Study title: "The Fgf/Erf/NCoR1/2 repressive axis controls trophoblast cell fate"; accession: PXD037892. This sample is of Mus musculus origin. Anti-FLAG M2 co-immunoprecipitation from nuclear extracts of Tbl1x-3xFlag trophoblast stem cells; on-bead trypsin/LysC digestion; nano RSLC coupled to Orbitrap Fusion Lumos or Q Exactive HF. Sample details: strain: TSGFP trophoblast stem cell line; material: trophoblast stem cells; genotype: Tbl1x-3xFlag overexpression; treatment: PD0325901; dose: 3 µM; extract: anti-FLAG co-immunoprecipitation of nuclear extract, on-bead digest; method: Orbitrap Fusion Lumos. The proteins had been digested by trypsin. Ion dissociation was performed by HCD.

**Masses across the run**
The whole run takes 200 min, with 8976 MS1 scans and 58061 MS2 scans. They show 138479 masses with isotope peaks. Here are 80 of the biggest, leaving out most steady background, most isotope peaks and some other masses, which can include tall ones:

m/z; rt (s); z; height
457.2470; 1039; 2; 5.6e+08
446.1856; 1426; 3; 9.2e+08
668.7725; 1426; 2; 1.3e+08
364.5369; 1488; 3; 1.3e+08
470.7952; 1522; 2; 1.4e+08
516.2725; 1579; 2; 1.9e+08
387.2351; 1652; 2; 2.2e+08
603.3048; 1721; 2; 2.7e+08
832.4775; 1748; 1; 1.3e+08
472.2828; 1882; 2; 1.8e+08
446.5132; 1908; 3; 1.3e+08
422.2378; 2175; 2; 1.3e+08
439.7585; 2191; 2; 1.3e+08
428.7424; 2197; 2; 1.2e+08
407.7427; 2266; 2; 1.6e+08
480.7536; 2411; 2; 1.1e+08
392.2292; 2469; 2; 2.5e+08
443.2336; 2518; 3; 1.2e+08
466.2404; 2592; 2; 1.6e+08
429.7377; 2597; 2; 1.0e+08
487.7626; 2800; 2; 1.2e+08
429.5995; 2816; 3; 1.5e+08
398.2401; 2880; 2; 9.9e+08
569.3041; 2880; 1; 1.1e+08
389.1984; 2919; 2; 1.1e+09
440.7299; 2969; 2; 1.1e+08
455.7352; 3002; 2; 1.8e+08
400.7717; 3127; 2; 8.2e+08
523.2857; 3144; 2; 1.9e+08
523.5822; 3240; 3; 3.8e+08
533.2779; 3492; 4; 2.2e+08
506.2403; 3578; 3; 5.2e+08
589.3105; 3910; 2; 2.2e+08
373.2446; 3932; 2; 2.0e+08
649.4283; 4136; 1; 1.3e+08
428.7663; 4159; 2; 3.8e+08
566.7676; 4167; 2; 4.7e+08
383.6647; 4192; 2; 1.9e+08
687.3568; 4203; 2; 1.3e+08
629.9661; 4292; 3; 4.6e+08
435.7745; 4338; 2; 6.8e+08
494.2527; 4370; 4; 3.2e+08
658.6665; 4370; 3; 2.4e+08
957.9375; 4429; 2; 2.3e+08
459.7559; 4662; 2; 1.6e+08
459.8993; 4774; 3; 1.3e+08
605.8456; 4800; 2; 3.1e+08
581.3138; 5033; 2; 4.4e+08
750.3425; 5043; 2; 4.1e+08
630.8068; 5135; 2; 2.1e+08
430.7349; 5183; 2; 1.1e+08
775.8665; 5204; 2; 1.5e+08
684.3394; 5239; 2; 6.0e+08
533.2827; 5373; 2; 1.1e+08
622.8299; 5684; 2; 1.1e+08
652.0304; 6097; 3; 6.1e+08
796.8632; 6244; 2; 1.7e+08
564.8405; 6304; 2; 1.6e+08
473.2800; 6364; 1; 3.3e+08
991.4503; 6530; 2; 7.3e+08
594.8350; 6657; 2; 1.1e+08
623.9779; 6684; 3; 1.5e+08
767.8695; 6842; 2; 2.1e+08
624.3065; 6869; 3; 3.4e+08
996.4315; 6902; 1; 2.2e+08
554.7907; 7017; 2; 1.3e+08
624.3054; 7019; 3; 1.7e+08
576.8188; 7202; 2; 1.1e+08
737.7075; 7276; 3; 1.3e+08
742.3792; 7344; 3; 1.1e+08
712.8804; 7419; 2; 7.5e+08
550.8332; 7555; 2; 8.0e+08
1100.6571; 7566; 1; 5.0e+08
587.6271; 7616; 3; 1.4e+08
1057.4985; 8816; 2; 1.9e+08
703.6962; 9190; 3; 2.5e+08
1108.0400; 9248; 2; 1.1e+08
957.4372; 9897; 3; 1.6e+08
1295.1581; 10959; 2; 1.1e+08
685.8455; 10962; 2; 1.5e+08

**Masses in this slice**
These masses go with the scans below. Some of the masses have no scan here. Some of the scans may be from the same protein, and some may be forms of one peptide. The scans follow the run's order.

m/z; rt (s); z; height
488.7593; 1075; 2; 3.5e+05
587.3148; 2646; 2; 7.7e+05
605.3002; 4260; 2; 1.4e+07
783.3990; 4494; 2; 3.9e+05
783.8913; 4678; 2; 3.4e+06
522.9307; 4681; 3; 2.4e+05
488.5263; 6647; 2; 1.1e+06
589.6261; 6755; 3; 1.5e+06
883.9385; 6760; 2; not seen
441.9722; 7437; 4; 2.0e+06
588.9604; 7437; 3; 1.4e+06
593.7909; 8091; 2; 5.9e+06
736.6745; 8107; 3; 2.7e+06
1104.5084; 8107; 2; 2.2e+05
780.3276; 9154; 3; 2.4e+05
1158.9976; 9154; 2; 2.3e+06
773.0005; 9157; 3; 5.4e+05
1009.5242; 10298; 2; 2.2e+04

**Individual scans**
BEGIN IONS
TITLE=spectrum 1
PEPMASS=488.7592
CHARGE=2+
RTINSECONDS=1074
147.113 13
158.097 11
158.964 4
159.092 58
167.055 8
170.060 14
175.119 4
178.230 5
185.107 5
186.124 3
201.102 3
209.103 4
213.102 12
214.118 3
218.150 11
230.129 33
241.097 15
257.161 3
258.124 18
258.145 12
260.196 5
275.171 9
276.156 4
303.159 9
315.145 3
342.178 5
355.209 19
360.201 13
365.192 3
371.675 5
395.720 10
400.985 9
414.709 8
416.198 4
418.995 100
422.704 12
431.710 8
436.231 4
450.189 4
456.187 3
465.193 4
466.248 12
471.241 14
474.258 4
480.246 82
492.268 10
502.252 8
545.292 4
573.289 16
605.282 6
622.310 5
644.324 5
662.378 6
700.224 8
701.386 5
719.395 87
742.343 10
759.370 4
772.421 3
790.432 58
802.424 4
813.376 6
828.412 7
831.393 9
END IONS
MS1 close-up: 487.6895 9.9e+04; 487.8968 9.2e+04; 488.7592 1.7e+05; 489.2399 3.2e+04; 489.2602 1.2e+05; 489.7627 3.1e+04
Hits:
#1 WAGGLHHAK (confidence 0.99)
Protein: Histone deacetylase 3 (Hdac3, O88895) (or a close relative)
Fragment annotation: {"y1": 147.11, "Imm-W": 159.09, "int. HA": 209.10, "y2": 218.15, "a2": 230.13, "b2": 258.12, "b3": 315.15, "y3": 355.21, "y7^2": 360.20, "int. GGLH": 365.19, "y8^2": 395.72, "y4-H2O": 474.26, "prec-NH3^2": 480.25, "y4": 492.27, "b6": 622.31, "y6": 662.38, "y7": 719.40, "b7": 759.37, "y8": 790.43}

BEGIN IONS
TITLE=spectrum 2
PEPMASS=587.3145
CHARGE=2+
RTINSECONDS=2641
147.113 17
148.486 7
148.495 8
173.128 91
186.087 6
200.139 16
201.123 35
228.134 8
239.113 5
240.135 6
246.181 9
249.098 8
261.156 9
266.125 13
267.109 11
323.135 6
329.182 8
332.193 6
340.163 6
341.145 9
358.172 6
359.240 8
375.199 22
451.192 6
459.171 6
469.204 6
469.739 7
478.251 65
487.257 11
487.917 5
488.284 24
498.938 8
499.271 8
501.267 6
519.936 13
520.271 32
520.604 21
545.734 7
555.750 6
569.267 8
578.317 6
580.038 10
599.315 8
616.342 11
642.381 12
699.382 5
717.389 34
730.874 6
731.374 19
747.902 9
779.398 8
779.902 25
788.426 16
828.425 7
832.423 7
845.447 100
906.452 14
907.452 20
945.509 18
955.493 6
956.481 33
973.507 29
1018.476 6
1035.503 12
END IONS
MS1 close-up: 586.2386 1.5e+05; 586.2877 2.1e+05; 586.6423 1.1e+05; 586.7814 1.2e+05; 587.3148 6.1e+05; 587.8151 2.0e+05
Hits:
#1 SLQGATQLNNK (confidence 0.99)
Protein: Histone deacetylase 3 (Hdac3, O88895)
Fragment annotation: {"y1": 147.11, "a2": 173.13, "int. QG": 186.09, "int. LN-CO": 200.14, "b2": 201.12, "int. LN": 228.13, "y2": 261.16, "b3": 329.18, "y3-NH3": 358.17, "y3": 375.20, "y9-H2O^2": 478.25, "y9^2": 487.26, "y4": 488.28, "y5-NH3": 599.32, "y5": 616.34, "y6-H2O": 699.38, "y6": 717.39, "y7": 788.43, "y8-NH3": 828.43, "y8": 845.45, "y9-H2O": 955.49, "y9-NH3": 956.48, "y9": 973.51}

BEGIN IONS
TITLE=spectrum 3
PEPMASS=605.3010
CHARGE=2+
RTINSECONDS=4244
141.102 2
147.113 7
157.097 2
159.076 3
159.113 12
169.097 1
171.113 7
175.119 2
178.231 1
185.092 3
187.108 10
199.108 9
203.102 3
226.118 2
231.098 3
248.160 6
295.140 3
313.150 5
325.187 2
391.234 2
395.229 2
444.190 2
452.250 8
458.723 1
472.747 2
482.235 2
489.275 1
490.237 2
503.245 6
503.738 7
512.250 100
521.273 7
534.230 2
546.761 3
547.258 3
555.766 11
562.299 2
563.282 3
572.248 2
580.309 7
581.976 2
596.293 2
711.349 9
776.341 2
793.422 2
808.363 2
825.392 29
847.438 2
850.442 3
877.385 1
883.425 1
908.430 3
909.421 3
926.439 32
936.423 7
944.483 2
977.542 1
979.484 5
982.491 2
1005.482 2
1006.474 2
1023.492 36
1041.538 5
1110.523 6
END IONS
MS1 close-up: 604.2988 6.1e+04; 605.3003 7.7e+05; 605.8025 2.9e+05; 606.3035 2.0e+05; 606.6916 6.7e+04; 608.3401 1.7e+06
Hits:
#1 VSPTNMQGFTK (confidence 0.99)
Protein: Histone deacetylase 3 (Hdac3, O88895)
Fragment annotation: {"y1": 147.11, "int. SP-CO": 157.10, "a2": 159.11, "b2-H2O": 169.10, "int. PT-CO": 171.11, "int. SP": 185.09, "b2": 187.11, "int. PT": 199.11, "y2": 248.16, "int. PTN-H2O": 295.14, "int. PTN": 313.15, "y3": 395.23, "int. PTNM": 444.19, "y4": 452.25, "y9-H2O^2": 503.25, "y9-NH3^2": 503.74, "y9^2": 512.25, "y10-H2O^2": 546.76, "y10-NH3^2": 547.26, "y10^2": 555.77, "y5-H2O": 562.30, "y5-NH3": 563.28, "int. PTNMQ": 572.25, "y5": 580.31, "prec-H2O^2": 596.29, "y6": 711.35, "y7-NH3": 808.36, "y7": 825.39, "y8-H2O": 908.43, "y8-NH3": 909.42, "y8": 926.44, "y9-H2O": 1005.48, "y9-NH3": 1006.47, "y9": 1023.49, "y10": 1110.52}

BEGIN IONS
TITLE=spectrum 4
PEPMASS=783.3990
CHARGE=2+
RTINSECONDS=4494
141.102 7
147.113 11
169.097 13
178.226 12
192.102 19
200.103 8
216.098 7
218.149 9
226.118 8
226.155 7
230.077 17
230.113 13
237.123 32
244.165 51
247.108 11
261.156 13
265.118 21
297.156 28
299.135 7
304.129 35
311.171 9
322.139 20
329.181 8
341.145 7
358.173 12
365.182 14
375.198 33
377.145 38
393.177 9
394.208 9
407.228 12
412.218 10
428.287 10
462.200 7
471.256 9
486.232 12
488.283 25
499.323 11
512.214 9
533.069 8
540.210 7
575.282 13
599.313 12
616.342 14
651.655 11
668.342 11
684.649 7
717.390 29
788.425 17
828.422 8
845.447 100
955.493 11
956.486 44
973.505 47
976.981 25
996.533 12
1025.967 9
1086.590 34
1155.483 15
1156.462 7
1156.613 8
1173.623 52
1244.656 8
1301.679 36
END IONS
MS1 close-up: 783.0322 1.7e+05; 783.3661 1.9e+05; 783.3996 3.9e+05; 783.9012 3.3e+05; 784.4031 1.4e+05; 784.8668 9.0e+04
Against scan 2, this peptide measures about 392.17 Da heavier. The peaks in common include scan 2's y2, y3, y4, y5, y6, y7, y8 and y9.
Hits:
#1 YTGASLQGATQLNNK (confidence 0.99)
Protein: Histone deacetylase 3 (Hdac3, O88895)
Fragment annotation: {"y1": 147.11, "int. GAS": 216.10, "int. TQ": 230.11, "a2": 237.12, "b2-H2O": 247.11, "y2": 261.16, "b2": 265.12, "b3-H2O": 304.13, "int. SLQ-H2O": 311.17, "b3": 322.14, "int. SLQ": 329.18, "y3-NH3": 358.17, "a4": 365.18, "y3": 375.20, "b4": 393.18, "b5-H2O": 462.20, "y4-NH3": 471.26, "y4": 488.28, "b6-H2O": 575.28, "y5-NH3": 599.31, "y5": 616.34, "y6": 717.39, "y7": 788.43, "y8-NH3": 828.42, "y8": 845.45, "y9-H2O": 955.49, "y9-NH3": 956.49, "y9": 973.51, "y10": 1086.59, "y11": 1173.62, "y12": 1244.66, "y13": 1301.68}

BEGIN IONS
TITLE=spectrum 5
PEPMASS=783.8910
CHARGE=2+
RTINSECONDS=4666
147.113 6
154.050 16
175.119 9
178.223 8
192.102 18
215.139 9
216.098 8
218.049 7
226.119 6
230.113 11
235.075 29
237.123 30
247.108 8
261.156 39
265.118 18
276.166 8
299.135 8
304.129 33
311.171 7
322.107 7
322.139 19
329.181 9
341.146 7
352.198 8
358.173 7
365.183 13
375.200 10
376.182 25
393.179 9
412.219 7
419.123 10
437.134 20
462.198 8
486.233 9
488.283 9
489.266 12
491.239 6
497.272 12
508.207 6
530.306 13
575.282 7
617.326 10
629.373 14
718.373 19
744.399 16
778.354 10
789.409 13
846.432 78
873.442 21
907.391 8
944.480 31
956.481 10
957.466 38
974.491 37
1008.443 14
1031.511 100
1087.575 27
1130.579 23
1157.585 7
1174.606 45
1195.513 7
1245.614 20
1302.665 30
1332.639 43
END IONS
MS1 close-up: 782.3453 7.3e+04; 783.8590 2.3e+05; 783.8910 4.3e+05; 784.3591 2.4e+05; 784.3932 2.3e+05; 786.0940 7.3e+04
Compared with scan 4, the neutral mass is about 0.98 Da heavier. Recurring here: scan 4's b2, b3, b4, y1 and y2. Shifted by that mass: scan 4's y3 to 376.18, y4 to 489.27, y5 to 617.33, y6 to 718.37, y7 to 789.41.
Hits:
#1 YTGASLQGATQLN[+0.9840]NK (confidence 0.90)
#2 YTGASLQGATQ[+0.9840]LNNK (confidence 0.05)
Same sequence; the site is what is uncertain.
Protein: Histone deacetylase 3 (Hdac3, O88895)
Fragment annotation, assuming the first: {"y1": 147.11, "int. GAS": 216.10, "int. TQ": 230.11, "a2": 237.12, "b2-H2O": 247.11, "y2": 261.16, "b2": 265.12, "b3-H2O": 304.13, "int. SLQ-H2O": 311.17, "b3": 322.14, "int. SLQ": 329.18, "y3-H2O": 358.17, "a4": 365.18, "y3": 376.18, "b4": 393.18, "b5-H2O": 462.20, "y4": 489.27, "b6-H2O": 575.28, "y5": 617.33, "y6": 718.37, "y7": 789.41, "y8": 846.43, "y9-H2O": 956.48, "y9-NH3": 957.47, "y9": 974.49, "y10": 1087.58, "y11-NH3": 1157.59, "y11": 1174.61, "y13": 1302.67}

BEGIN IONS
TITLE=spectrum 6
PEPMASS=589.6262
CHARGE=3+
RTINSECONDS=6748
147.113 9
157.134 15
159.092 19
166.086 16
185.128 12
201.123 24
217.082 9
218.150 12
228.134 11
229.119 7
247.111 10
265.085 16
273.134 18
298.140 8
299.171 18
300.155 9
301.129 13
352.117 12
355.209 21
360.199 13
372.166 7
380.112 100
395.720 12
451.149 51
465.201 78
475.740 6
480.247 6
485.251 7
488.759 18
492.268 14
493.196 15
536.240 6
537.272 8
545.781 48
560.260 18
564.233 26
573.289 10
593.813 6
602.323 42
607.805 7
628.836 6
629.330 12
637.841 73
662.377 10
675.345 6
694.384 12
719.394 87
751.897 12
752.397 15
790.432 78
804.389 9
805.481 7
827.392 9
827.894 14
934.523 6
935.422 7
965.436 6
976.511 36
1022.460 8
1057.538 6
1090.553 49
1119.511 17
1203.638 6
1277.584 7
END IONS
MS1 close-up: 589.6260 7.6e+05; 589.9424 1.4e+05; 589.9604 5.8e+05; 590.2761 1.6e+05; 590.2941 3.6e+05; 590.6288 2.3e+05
Against scan 1, the neutral mass is about 790.35 Da heavier. The peaks in common include that scan's y2, y3, y4, y6, y7, y7^2, y8 and y8^2.
Hits:
#1 IC[+47.9847]DIAINWAGGLHHAK (confidence 0.90)
Protein: Histone deacetylase 3 (Hdac3, O88895)
Fragment annotation: {"y1": 147.11, "int. IA-CO": 157.13, "Imm-W": 159.09, "int. IA": 185.13, "y2-NH3": 201.12, "y2": 218.15, "int. IN": 228.13, "int. DI": 229.12, "b2": 265.09, "int. NW-CO": 273.13, "int. AIN": 299.17, "int. DIA": 300.16, "int. NW": 301.13, "a3": 352.12, "y3": 355.21, "y7^2": 360.20, "int. NWA": 372.17, "b3": 380.11, "y8^2": 395.72, "int. C[+47.9847]DIA": 451.15, "a4": 465.20, "y9-NH3^2": 480.25, "int. AINW": 485.25, "y9^2": 488.76, "y4": 492.27, "b4": 493.20, "a5": 536.24, "y10-NH3^2": 537.27, "y10^2": 545.78, "b5": 564.23, "y11-NH3^2": 593.81, "y11^2": 602.32, "y12-NH3^2": 629.33, "y12^2": 637.84, "y6": 662.38, "y13^2": 694.38, "y7": 719.39, "y14^2": 751.90, "y14^2 13C": 752.40, "y8": 790.43, "y15^2": 827.39, "y15^2 13C": 827.89, "y9": 976.51, "y10": 1090.55, "y11": 1203.64}

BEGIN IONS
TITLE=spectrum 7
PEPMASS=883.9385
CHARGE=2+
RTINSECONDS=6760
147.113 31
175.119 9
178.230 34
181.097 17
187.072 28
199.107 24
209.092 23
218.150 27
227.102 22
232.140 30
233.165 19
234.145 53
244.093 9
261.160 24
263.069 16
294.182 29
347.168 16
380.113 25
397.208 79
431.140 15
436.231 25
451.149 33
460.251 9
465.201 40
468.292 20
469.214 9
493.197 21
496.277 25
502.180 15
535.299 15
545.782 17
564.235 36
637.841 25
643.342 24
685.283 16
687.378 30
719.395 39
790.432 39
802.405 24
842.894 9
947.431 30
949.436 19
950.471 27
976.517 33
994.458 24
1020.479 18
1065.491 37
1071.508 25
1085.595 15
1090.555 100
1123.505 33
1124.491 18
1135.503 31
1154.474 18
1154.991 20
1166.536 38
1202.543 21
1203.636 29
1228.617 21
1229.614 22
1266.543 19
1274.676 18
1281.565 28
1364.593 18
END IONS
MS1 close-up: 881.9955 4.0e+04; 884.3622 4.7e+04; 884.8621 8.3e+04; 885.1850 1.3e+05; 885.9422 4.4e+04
The same neutral mass as scan 6, in a different charge state and at about the same time. Recurring here: that scan's y2, y7, y8, y9, y10, y10^2, y11 and y12^2.
Hits:
#1 IC[+47.9847]DIAINWAGGLHHAK (confidence 0.85)
Protein: Histone deacetylase 3 (Hdac3, O88895)
Fragment annotation: {"y1": 147.11, "y2": 218.15, "b3": 380.11, "int. C[+47.9847]DIA": 451.15, "a4": 465.20, "b4": 493.20, "y10^2": 545.78, "b5": 564.24, "y12^2": 637.84, "y7": 719.40, "y8": 790.43, "y9": 976.52, "y10": 1090.56, "y11": 1203.64, "y12": 1274.68}

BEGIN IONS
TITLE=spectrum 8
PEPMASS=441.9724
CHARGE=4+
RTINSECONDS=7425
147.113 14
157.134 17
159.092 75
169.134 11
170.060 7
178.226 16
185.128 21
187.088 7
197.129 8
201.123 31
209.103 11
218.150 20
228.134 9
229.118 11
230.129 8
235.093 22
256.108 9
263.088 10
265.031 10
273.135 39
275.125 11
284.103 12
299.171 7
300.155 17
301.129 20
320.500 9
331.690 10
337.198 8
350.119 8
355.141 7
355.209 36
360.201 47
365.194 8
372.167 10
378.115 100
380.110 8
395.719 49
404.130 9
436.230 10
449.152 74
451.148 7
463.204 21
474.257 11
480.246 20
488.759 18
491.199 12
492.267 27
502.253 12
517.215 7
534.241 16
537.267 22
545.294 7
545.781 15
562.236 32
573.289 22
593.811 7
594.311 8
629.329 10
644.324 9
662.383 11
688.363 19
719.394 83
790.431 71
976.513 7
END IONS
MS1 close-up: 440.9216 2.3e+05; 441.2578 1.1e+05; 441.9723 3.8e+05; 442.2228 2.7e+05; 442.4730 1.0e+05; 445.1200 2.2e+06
Relative to scan 6, this peptide measures about 2.00 Da lighter. Recurring here: scan 6's y4, y7, y7^2, y8, y8^2, y9, y9^2 and y10^2. Shifted by that mass: that scan's b2 to 263.09, b3 to 378.12, b4 to 491.20, b5 to 562.24.
Hits:
#1 IC[+45.9877]DIAINWAGGLHHAK (confidence 0.99)
Protein: Histone deacetylase 3 (Hdac3, O88895)
Fragment annotation: {"y1": 147.11, "int. IA-CO": 157.13, "Imm-W": 159.09, "int. IA": 185.13, "y2-NH3": 201.12, "int. HA": 209.10, "y2": 218.15, "int. IN": 228.13, "int. DI": 229.12, "a2": 235.09, "b2": 263.09, "int. C[+45.9877]D": 265.03, "int. NW-CO": 273.14, "int. HH": 275.13, "int. AIN": 299.17, "int. DIA": 300.16, "int. NW": 301.13, "y6^2": 331.69, "y3-H2O": 337.20, "a3": 350.12, "y3": 355.21, "y7^2": 360.20, "int. GGLH": 365.19, "int. NWA": 372.17, "b3": 378.12, "y8^2": 395.72, "int. C[+45.9877]DIA": 449.15, "a4": 463.20, "y4-H2O": 474.26, "y9-NH3^2": 480.25, "y9^2": 488.76, "b4": 491.20, "y4": 492.27, "a5": 534.24, "y10-NH3^2": 537.27, "y10^2": 545.78, "b5": 562.24, "y11-NH3^2": 593.81, "y11-NH3^2 13C": 594.31, "y12-NH3^2": 629.33, "y7": 719.39, "y8": 790.43, "y9": 976.51}

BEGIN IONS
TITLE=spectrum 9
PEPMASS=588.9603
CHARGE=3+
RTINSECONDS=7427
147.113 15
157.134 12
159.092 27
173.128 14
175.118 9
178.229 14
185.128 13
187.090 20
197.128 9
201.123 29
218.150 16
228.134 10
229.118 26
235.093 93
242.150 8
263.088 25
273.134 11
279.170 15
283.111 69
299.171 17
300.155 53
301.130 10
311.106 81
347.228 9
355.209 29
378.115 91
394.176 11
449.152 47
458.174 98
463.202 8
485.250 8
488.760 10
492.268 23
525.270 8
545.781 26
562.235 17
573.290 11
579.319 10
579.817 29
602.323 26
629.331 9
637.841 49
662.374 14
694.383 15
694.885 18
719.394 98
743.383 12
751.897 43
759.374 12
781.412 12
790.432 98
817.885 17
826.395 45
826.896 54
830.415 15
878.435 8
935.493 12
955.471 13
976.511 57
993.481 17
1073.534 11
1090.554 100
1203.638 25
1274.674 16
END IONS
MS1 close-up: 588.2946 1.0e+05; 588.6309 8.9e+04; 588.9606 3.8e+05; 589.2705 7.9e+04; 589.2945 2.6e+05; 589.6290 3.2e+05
The same neutral mass as scan 8, in a different charge state and at about the same time. The peaks in common include that scan's y2, y3, y4, y7, y8, y9, y9^2 and y10^2.
Hits:
#1 IC[+45.9877]DIAINWAGGLHHAK (confidence 0.99)
Protein: Histone deacetylase 3 (Hdac3, O88895)
Fragment annotation: {"y1": 147.11, "int. IA-CO": 157.13, "Imm-W": 159.09, "int. IA": 185.13, "y2-NH3": 201.12, "y2": 218.15, "int. IN": 228.13, "int. DI": 229.12, "a2": 235.09, "b2": 263.09, "int. NW-CO": 273.13, "int. AIN": 299.17, "int. DIA": 300.16, "int. NW": 301.13, "y3": 355.21, "b3": 378.12, "int. C[+45.9877]DIA": 449.15, "int. AINW": 485.25, "y9^2": 488.76, "y4": 492.27, "y10^2": 545.78, "b5": 562.24, "y11^2": 602.32, "y12-NH3^2": 629.33, "y12^2": 637.84, "y6": 662.37, "y13^2": 694.38, "y13^2 13C": 694.89, "y7": 719.39, "y14-NH3^2": 743.38, "y14^2": 751.90, "y8": 790.43, "y15-NH3^2": 817.89, "y15^2": 826.40, "y15^2 13C": 826.90, "y9": 976.51, "y10-NH3": 1073.53, "y10": 1090.55, "y11": 1203.64, "y12": 1274.67}

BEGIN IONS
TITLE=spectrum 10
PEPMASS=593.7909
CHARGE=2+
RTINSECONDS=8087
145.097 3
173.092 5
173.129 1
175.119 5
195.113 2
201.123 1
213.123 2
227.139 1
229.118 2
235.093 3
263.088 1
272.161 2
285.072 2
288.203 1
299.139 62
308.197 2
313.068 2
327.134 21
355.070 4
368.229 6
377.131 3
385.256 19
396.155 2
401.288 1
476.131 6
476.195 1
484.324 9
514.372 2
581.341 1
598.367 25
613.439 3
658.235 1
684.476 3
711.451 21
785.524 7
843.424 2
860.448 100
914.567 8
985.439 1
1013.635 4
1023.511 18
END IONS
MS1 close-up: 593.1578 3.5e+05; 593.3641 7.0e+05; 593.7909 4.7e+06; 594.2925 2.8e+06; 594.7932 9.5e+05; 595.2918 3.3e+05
Hits:
#1 YYC[+45.9877]LNVPLR (confidence 0.99)
Protein: Histone deacetylase 3 (Hdac3, O88895)
Fragment annotation: {"y1": 175.12, "int. C[+45.9877]L-CO": 235.09, "int. C[+45.9877]L": 263.09, "int. YC[+45.9877]-CO": 285.07, "y2": 288.20, "a2": 299.14, "int. YC[+45.9877]": 313.07, "b2": 327.13, "y3-NH3": 368.23, "int. C[+45.9877]LN": 377.13, "y3": 385.26, "b3": 476.13, "y4": 484.32, "y5-NH3": 581.34, "y5": 598.37, "y6": 711.45, "y7-NH3": 843.42, "y7": 860.45, "y8": 1023.51}

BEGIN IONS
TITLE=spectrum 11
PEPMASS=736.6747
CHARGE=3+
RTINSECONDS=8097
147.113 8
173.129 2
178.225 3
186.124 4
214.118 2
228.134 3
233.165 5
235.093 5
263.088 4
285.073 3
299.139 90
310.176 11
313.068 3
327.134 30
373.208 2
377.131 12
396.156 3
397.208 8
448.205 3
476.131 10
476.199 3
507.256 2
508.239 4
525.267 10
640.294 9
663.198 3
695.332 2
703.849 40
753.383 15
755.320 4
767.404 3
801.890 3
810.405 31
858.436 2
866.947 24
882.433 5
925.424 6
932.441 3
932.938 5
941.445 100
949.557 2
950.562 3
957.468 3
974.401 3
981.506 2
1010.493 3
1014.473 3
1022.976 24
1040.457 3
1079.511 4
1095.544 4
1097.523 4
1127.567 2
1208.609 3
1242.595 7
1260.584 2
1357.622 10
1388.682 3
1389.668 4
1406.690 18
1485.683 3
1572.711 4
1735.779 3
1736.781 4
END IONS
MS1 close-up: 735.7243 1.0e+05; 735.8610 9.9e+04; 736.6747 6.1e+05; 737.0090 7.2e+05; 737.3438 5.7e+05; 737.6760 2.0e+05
Compared with scan 10, the neutral mass is about 1021.44 Da heavier. Recurring here: that scan's b2 and b3. Shifted by that mass: scan 10's y3 to 1406.69 (y12 here).
Hits:
#1 YYC[+45.9877]LNVPLRDGIDDQSYK (confidence 0.99)
Protein: Histone deacetylase 3 (Hdac3, O88895)
Fragment annotation: {"y1": 147.11, "int. NV-CO": 186.12, "int. NV": 214.12, "int. LN": 228.13, "int. C[+45.9877]L-CO": 235.09, "int. C[+45.9877]L": 263.09, "int. YC[+45.9877]-CO": 285.07, "a2": 299.14, "y2": 310.18, "int. YC[+45.9877]": 313.07, "b2": 327.13, "int. C[+45.9877]LN": 377.13, "y3": 397.21, "b3": 476.13, "int. C[+45.9877]LNV": 476.20, "y4-H2O": 507.26, "y4-NH3": 508.24, "y4": 525.27, "y5": 640.29, "y12-NH3^2": 695.33, "y12^2": 703.85, "y13^2": 753.38, "y6": 755.32, "y14-NH3^2": 801.89, "y14^2": 810.41, "y15-NH3^2": 858.44, "y15^2": 866.95, "y8": 925.42, "y16-H2O^2": 932.44, "y16-NH3^2": 932.94, "y16^2": 941.45, "y17-NH3^2": 1014.47, "y17^2": 1022.98, "y9": 1040.46, "y12-H2O": 1388.68, "y12-NH3": 1389.67, "y12": 1406.69}

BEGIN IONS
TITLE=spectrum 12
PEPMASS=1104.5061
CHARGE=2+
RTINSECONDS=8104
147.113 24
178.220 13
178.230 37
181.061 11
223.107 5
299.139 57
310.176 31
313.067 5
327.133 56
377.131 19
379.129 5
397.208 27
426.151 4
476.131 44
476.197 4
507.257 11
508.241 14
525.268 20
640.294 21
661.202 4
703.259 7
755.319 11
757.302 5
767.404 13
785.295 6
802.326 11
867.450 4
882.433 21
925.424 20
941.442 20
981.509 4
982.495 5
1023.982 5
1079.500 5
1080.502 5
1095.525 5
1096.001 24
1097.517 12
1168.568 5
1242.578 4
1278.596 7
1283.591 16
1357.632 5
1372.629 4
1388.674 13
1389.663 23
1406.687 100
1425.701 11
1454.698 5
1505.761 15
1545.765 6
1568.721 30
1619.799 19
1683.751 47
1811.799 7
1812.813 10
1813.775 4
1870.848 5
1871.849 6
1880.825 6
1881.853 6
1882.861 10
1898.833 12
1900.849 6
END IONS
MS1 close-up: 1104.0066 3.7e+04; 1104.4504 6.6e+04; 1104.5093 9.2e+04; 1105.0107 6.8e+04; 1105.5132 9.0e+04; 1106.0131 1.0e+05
The same neutral mass as scan 11, at another charge and at about the same time. Shared peaks include that scan's y2, y3, y4, y5, y6, y8, y12 and y16^2.
Hits:
#1 YYC[+45.9877]LNVPLRDGIDDQSYK (confidence 0.99)
Protein: Histone deacetylase 3 (Hdac3, O88895)
Fragment annotation: {"y1": 147.11, "a2": 299.14, "y2": 310.18, "int. YC[+45.9877]": 313.07, "b2": 327.13, "int. C[+45.9877]LN": 377.13, "y3": 397.21, "int. YC[+45.9877]L": 426.15, "b3": 476.13, "int. C[+45.9877]LNV": 476.20, "y4-H2O": 507.26, "y4-NH3": 508.24, "y4": 525.27, "y5": 640.29, "b5": 703.26, "y6": 755.32, "b6-NH3": 785.30, "b6": 802.33, "y8": 925.42, "y16^2": 941.44, "prec-NH3^2": 1096.00, "b9": 1168.57, "b10": 1283.59, "y12-H2O": 1388.67, "y12-NH3": 1389.66, "y12": 1406.69, "y13": 1505.76, "b13": 1568.72, "y14": 1619.80, "b14": 1683.75, "b15": 1811.80, "b15 13C": 1812.81, "a16": 1870.85, "a16 13C": 1871.85, "b16-H2O": 1880.83, "b16": 1898.83}

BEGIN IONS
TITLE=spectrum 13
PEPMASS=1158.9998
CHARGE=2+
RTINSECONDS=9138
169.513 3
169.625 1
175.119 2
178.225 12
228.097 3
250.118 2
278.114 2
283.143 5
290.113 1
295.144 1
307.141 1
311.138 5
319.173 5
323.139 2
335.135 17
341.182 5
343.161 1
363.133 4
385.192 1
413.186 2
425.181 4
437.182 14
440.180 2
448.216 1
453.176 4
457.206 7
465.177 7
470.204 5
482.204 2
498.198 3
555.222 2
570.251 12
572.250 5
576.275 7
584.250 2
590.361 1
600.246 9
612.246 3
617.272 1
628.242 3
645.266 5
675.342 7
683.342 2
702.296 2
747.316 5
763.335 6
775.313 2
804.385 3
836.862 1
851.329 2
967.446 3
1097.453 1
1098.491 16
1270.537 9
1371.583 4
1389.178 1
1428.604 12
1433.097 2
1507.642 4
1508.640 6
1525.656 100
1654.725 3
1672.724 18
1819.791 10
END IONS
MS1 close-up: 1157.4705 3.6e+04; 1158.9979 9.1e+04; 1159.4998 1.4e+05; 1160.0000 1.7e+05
Hits:
#1 YGNYFFPGTGDMYEVGAESGR (confidence 0.99)
Protein: Histone deacetylase 3 (Hdac3, O88895)
Fragment annotation: {"y1": 175.12, "int. NY-CO": 250.12, "int. NY": 278.11, "int. YF-CO": 283.14, "int. FF": 295.14, "a3": 307.14, "int. YF": 311.14, "y3": 319.17, "b3": 335.14, "int. NYF": 425.18, "y4": 448.22, "a4": 470.20, "int. GNYF": 482.20, "b4": 498.20, "int. NYFF": 572.25, "y6": 576.28, "a5": 617.27, "b5-NH3": 628.24, "b5": 645.27, "y7": 675.34, "y15^2": 763.34, "b6-NH3": 775.31, "y8": 804.39, "y16^2": 836.86, "y9": 967.45, "y10": 1098.49, "y12": 1270.54, "y13": 1371.58, "y14": 1428.60, "y15-H2O": 1507.64, "y15-NH3": 1508.64, "y15": 1525.66, "y16-H2O": 1654.73, "y16": 1672.72, "y17": 1819.79}

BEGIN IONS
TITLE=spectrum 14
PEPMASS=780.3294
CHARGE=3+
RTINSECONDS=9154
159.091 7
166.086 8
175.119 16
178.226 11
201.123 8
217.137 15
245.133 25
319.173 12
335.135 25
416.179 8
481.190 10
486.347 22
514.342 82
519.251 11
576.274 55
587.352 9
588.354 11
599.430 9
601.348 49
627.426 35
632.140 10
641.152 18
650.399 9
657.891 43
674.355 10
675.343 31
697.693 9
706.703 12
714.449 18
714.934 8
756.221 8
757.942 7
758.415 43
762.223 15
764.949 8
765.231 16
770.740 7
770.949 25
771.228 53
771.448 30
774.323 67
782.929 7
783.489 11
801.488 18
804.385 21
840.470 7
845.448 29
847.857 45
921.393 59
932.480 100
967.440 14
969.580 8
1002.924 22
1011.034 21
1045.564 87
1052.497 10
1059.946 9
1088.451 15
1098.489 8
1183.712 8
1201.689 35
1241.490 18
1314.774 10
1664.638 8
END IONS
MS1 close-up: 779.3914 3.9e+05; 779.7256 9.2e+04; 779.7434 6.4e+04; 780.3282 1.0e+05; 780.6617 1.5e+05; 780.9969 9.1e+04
Compared with scan 13, this peptide measures about 21.98 Da heavier. Recurring here: that scan's b3, y1, y3, y6, y7, y8, y9 and y10. Moved by the same mass, divided by the ion's charge: scan 13's y15^2 to 774.32, y16^2 to 847.86.
Hits:
#1 YGNYFFPGTGDMYEVGAESGR plus a sodium ion in place of a proton (+21.982 Da), site not determined (confidence 0.90)
Protein: Histone deacetylase 3 (Hdac3, O88895)
Fragment annotation: {"y1": 175.12, "y3": 319.17, "b3": 335.14, "y5": 519.25, "y6": 576.27, "y7": 675.34, "y15^2": 774.32, "y8": 804.39, "y16^2": 847.86, "y17^2": 921.39, "y9": 967.44, "y18^2": 1002.92, "y19^2": 1059.95, "y20^2": 1088.45, "y10": 1098.49, "b11": 1241.49, "b14": 1664.64}

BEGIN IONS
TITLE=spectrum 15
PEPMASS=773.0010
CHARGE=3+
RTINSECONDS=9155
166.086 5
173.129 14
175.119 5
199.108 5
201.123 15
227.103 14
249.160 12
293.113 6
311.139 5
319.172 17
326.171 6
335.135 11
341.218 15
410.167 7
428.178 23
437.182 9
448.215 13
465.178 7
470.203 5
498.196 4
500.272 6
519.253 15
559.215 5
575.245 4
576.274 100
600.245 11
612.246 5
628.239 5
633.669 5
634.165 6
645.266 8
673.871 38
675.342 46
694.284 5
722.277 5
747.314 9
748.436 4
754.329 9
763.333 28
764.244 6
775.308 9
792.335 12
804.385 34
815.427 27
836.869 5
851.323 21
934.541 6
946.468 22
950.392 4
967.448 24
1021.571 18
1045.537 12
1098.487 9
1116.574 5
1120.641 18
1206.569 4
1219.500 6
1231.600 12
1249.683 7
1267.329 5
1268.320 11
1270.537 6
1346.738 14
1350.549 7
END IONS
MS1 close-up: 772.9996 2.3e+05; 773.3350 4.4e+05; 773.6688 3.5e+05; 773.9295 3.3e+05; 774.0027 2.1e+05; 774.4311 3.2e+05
Same neutral mass as scan 13, in a different charge state and at about the same time. Shared peaks include scan 13's y6, y7, y8, y9, y10, y12, y15^2 and y16^2.
Hits:
#1 YGNYFFPGTGDMYEVGAESGR (confidence 0.99)
Protein: Histone deacetylase 3 (Hdac3, O88895)
Fragment annotation: {"y1": 175.12, "int. YE": 293.11, "int. YF": 311.14, "y3": 319.17, "b3": 335.14, "int. PGTGD": 428.18, "y4": 448.22, "a4": 470.20, "b4": 498.20, "y5": 519.25, "int. PGTGDM": 559.22, "y6": 576.27, "b5-NH3": 628.24, "b5": 645.27, "y7": 675.34, "y15-H2O^2": 754.33, "y15^2": 763.33, "b6-NH3": 775.31, "b6": 792.34, "y8": 804.39, "y16^2": 836.87, "y9": 967.45, "y10": 1098.49, "b11": 1219.50, "y12": 1270.54, "b12": 1350.55}

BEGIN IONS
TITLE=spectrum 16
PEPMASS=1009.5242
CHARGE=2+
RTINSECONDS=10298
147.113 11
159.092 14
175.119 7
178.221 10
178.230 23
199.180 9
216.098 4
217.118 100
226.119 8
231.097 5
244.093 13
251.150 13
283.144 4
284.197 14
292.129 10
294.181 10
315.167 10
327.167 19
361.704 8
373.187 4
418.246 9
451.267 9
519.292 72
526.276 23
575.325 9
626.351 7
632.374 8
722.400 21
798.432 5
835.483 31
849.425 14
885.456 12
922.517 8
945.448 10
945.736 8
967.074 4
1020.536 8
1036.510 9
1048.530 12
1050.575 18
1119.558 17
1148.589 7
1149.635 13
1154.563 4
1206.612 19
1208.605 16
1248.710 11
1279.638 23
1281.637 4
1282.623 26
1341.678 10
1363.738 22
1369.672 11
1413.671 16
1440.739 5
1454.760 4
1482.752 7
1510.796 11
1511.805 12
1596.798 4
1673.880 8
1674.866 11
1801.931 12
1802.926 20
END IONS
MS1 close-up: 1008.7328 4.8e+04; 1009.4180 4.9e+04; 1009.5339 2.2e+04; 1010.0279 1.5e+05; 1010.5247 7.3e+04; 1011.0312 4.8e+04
Hits:
#1 HLFQPVISQVVDFYQPT (confidence 0.99)
Protein: Histone deacetylase 3 (Hdac3, O88895)
Fragment annotation: {"y2": 217.12, "b2": 251.15, "int. SQV": 315.17, "y3-H2O": 327.17, "int. FQP": 373.19, "b4": 526.28, "b10^2": 575.33, "b6": 722.40, "b7": 835.48, "b8": 922.52, "b9": 1050.58, "b10": 1149.64, "b11": 1248.71, "b12": 1363.74, "b13": 1510.80, "b13 13C": 1511.81, "b14": 1673.88, "b15": 1801.93, "b15 13C": 1802.93}

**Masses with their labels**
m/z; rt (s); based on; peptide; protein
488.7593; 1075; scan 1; WAGGLHHAK; Hdac3 (or a close relative)
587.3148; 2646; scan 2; SLQGATQLNNK; Hdac3
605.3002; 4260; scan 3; VSPTNMQGFTK; Hdac3
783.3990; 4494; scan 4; YTGASLQGATQLNNK; Hdac3
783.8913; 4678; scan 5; YTGASLQGATQLN[+0.9840]NK (site uncertain); Hdac3
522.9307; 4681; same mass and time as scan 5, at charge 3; YTGASLQGATQLN[+0.9840]NK (site uncertain); Hdac3
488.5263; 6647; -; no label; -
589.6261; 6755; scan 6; IC[+47.9847]DIAINWAGGLHHAK; Hdac3
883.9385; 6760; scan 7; IC[+47.9847]DIAINWAGGLHHAK; Hdac3
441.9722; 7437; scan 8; IC[+45.9877]DIAINWAGGLHHAK; Hdac3
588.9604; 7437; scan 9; IC[+45.9877]DIAINWAGGLHHAK; Hdac3
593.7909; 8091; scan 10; YYC[+45.9877]LNVPLR; Hdac3
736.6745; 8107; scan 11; YYC[+45.9877]LNVPLRDGIDDQSYK; Hdac3
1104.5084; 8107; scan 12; YYC[+45.9877]LNVPLRDGIDDQSYK; Hdac3
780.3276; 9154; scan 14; YGNYFFPGTGDMYEVGAESGR, carrying a sodium ion in place of a proton (+21.982 Da) at an undetermined site; Hdac3
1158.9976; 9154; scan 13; YGNYFFPGTGDMYEVGAESGR; Hdac3
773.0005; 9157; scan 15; YGNYFFPGTGDMYEVGAESGR; Hdac3
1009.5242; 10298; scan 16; HLFQPVISQVVDFYQPT; Hdac3

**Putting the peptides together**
- Scans 1, 2, 3, 4, 5, 6, 7, 8, 9, 10, 11, 12, 13, 14, 15 and 16: 9 peptides of Histone deacetylase 3 (Hdac3, O88895). These scans cover residues 73-83, 107-137 and 195-250 of its 428 residues. 1 of the peptides could also come from a close relative.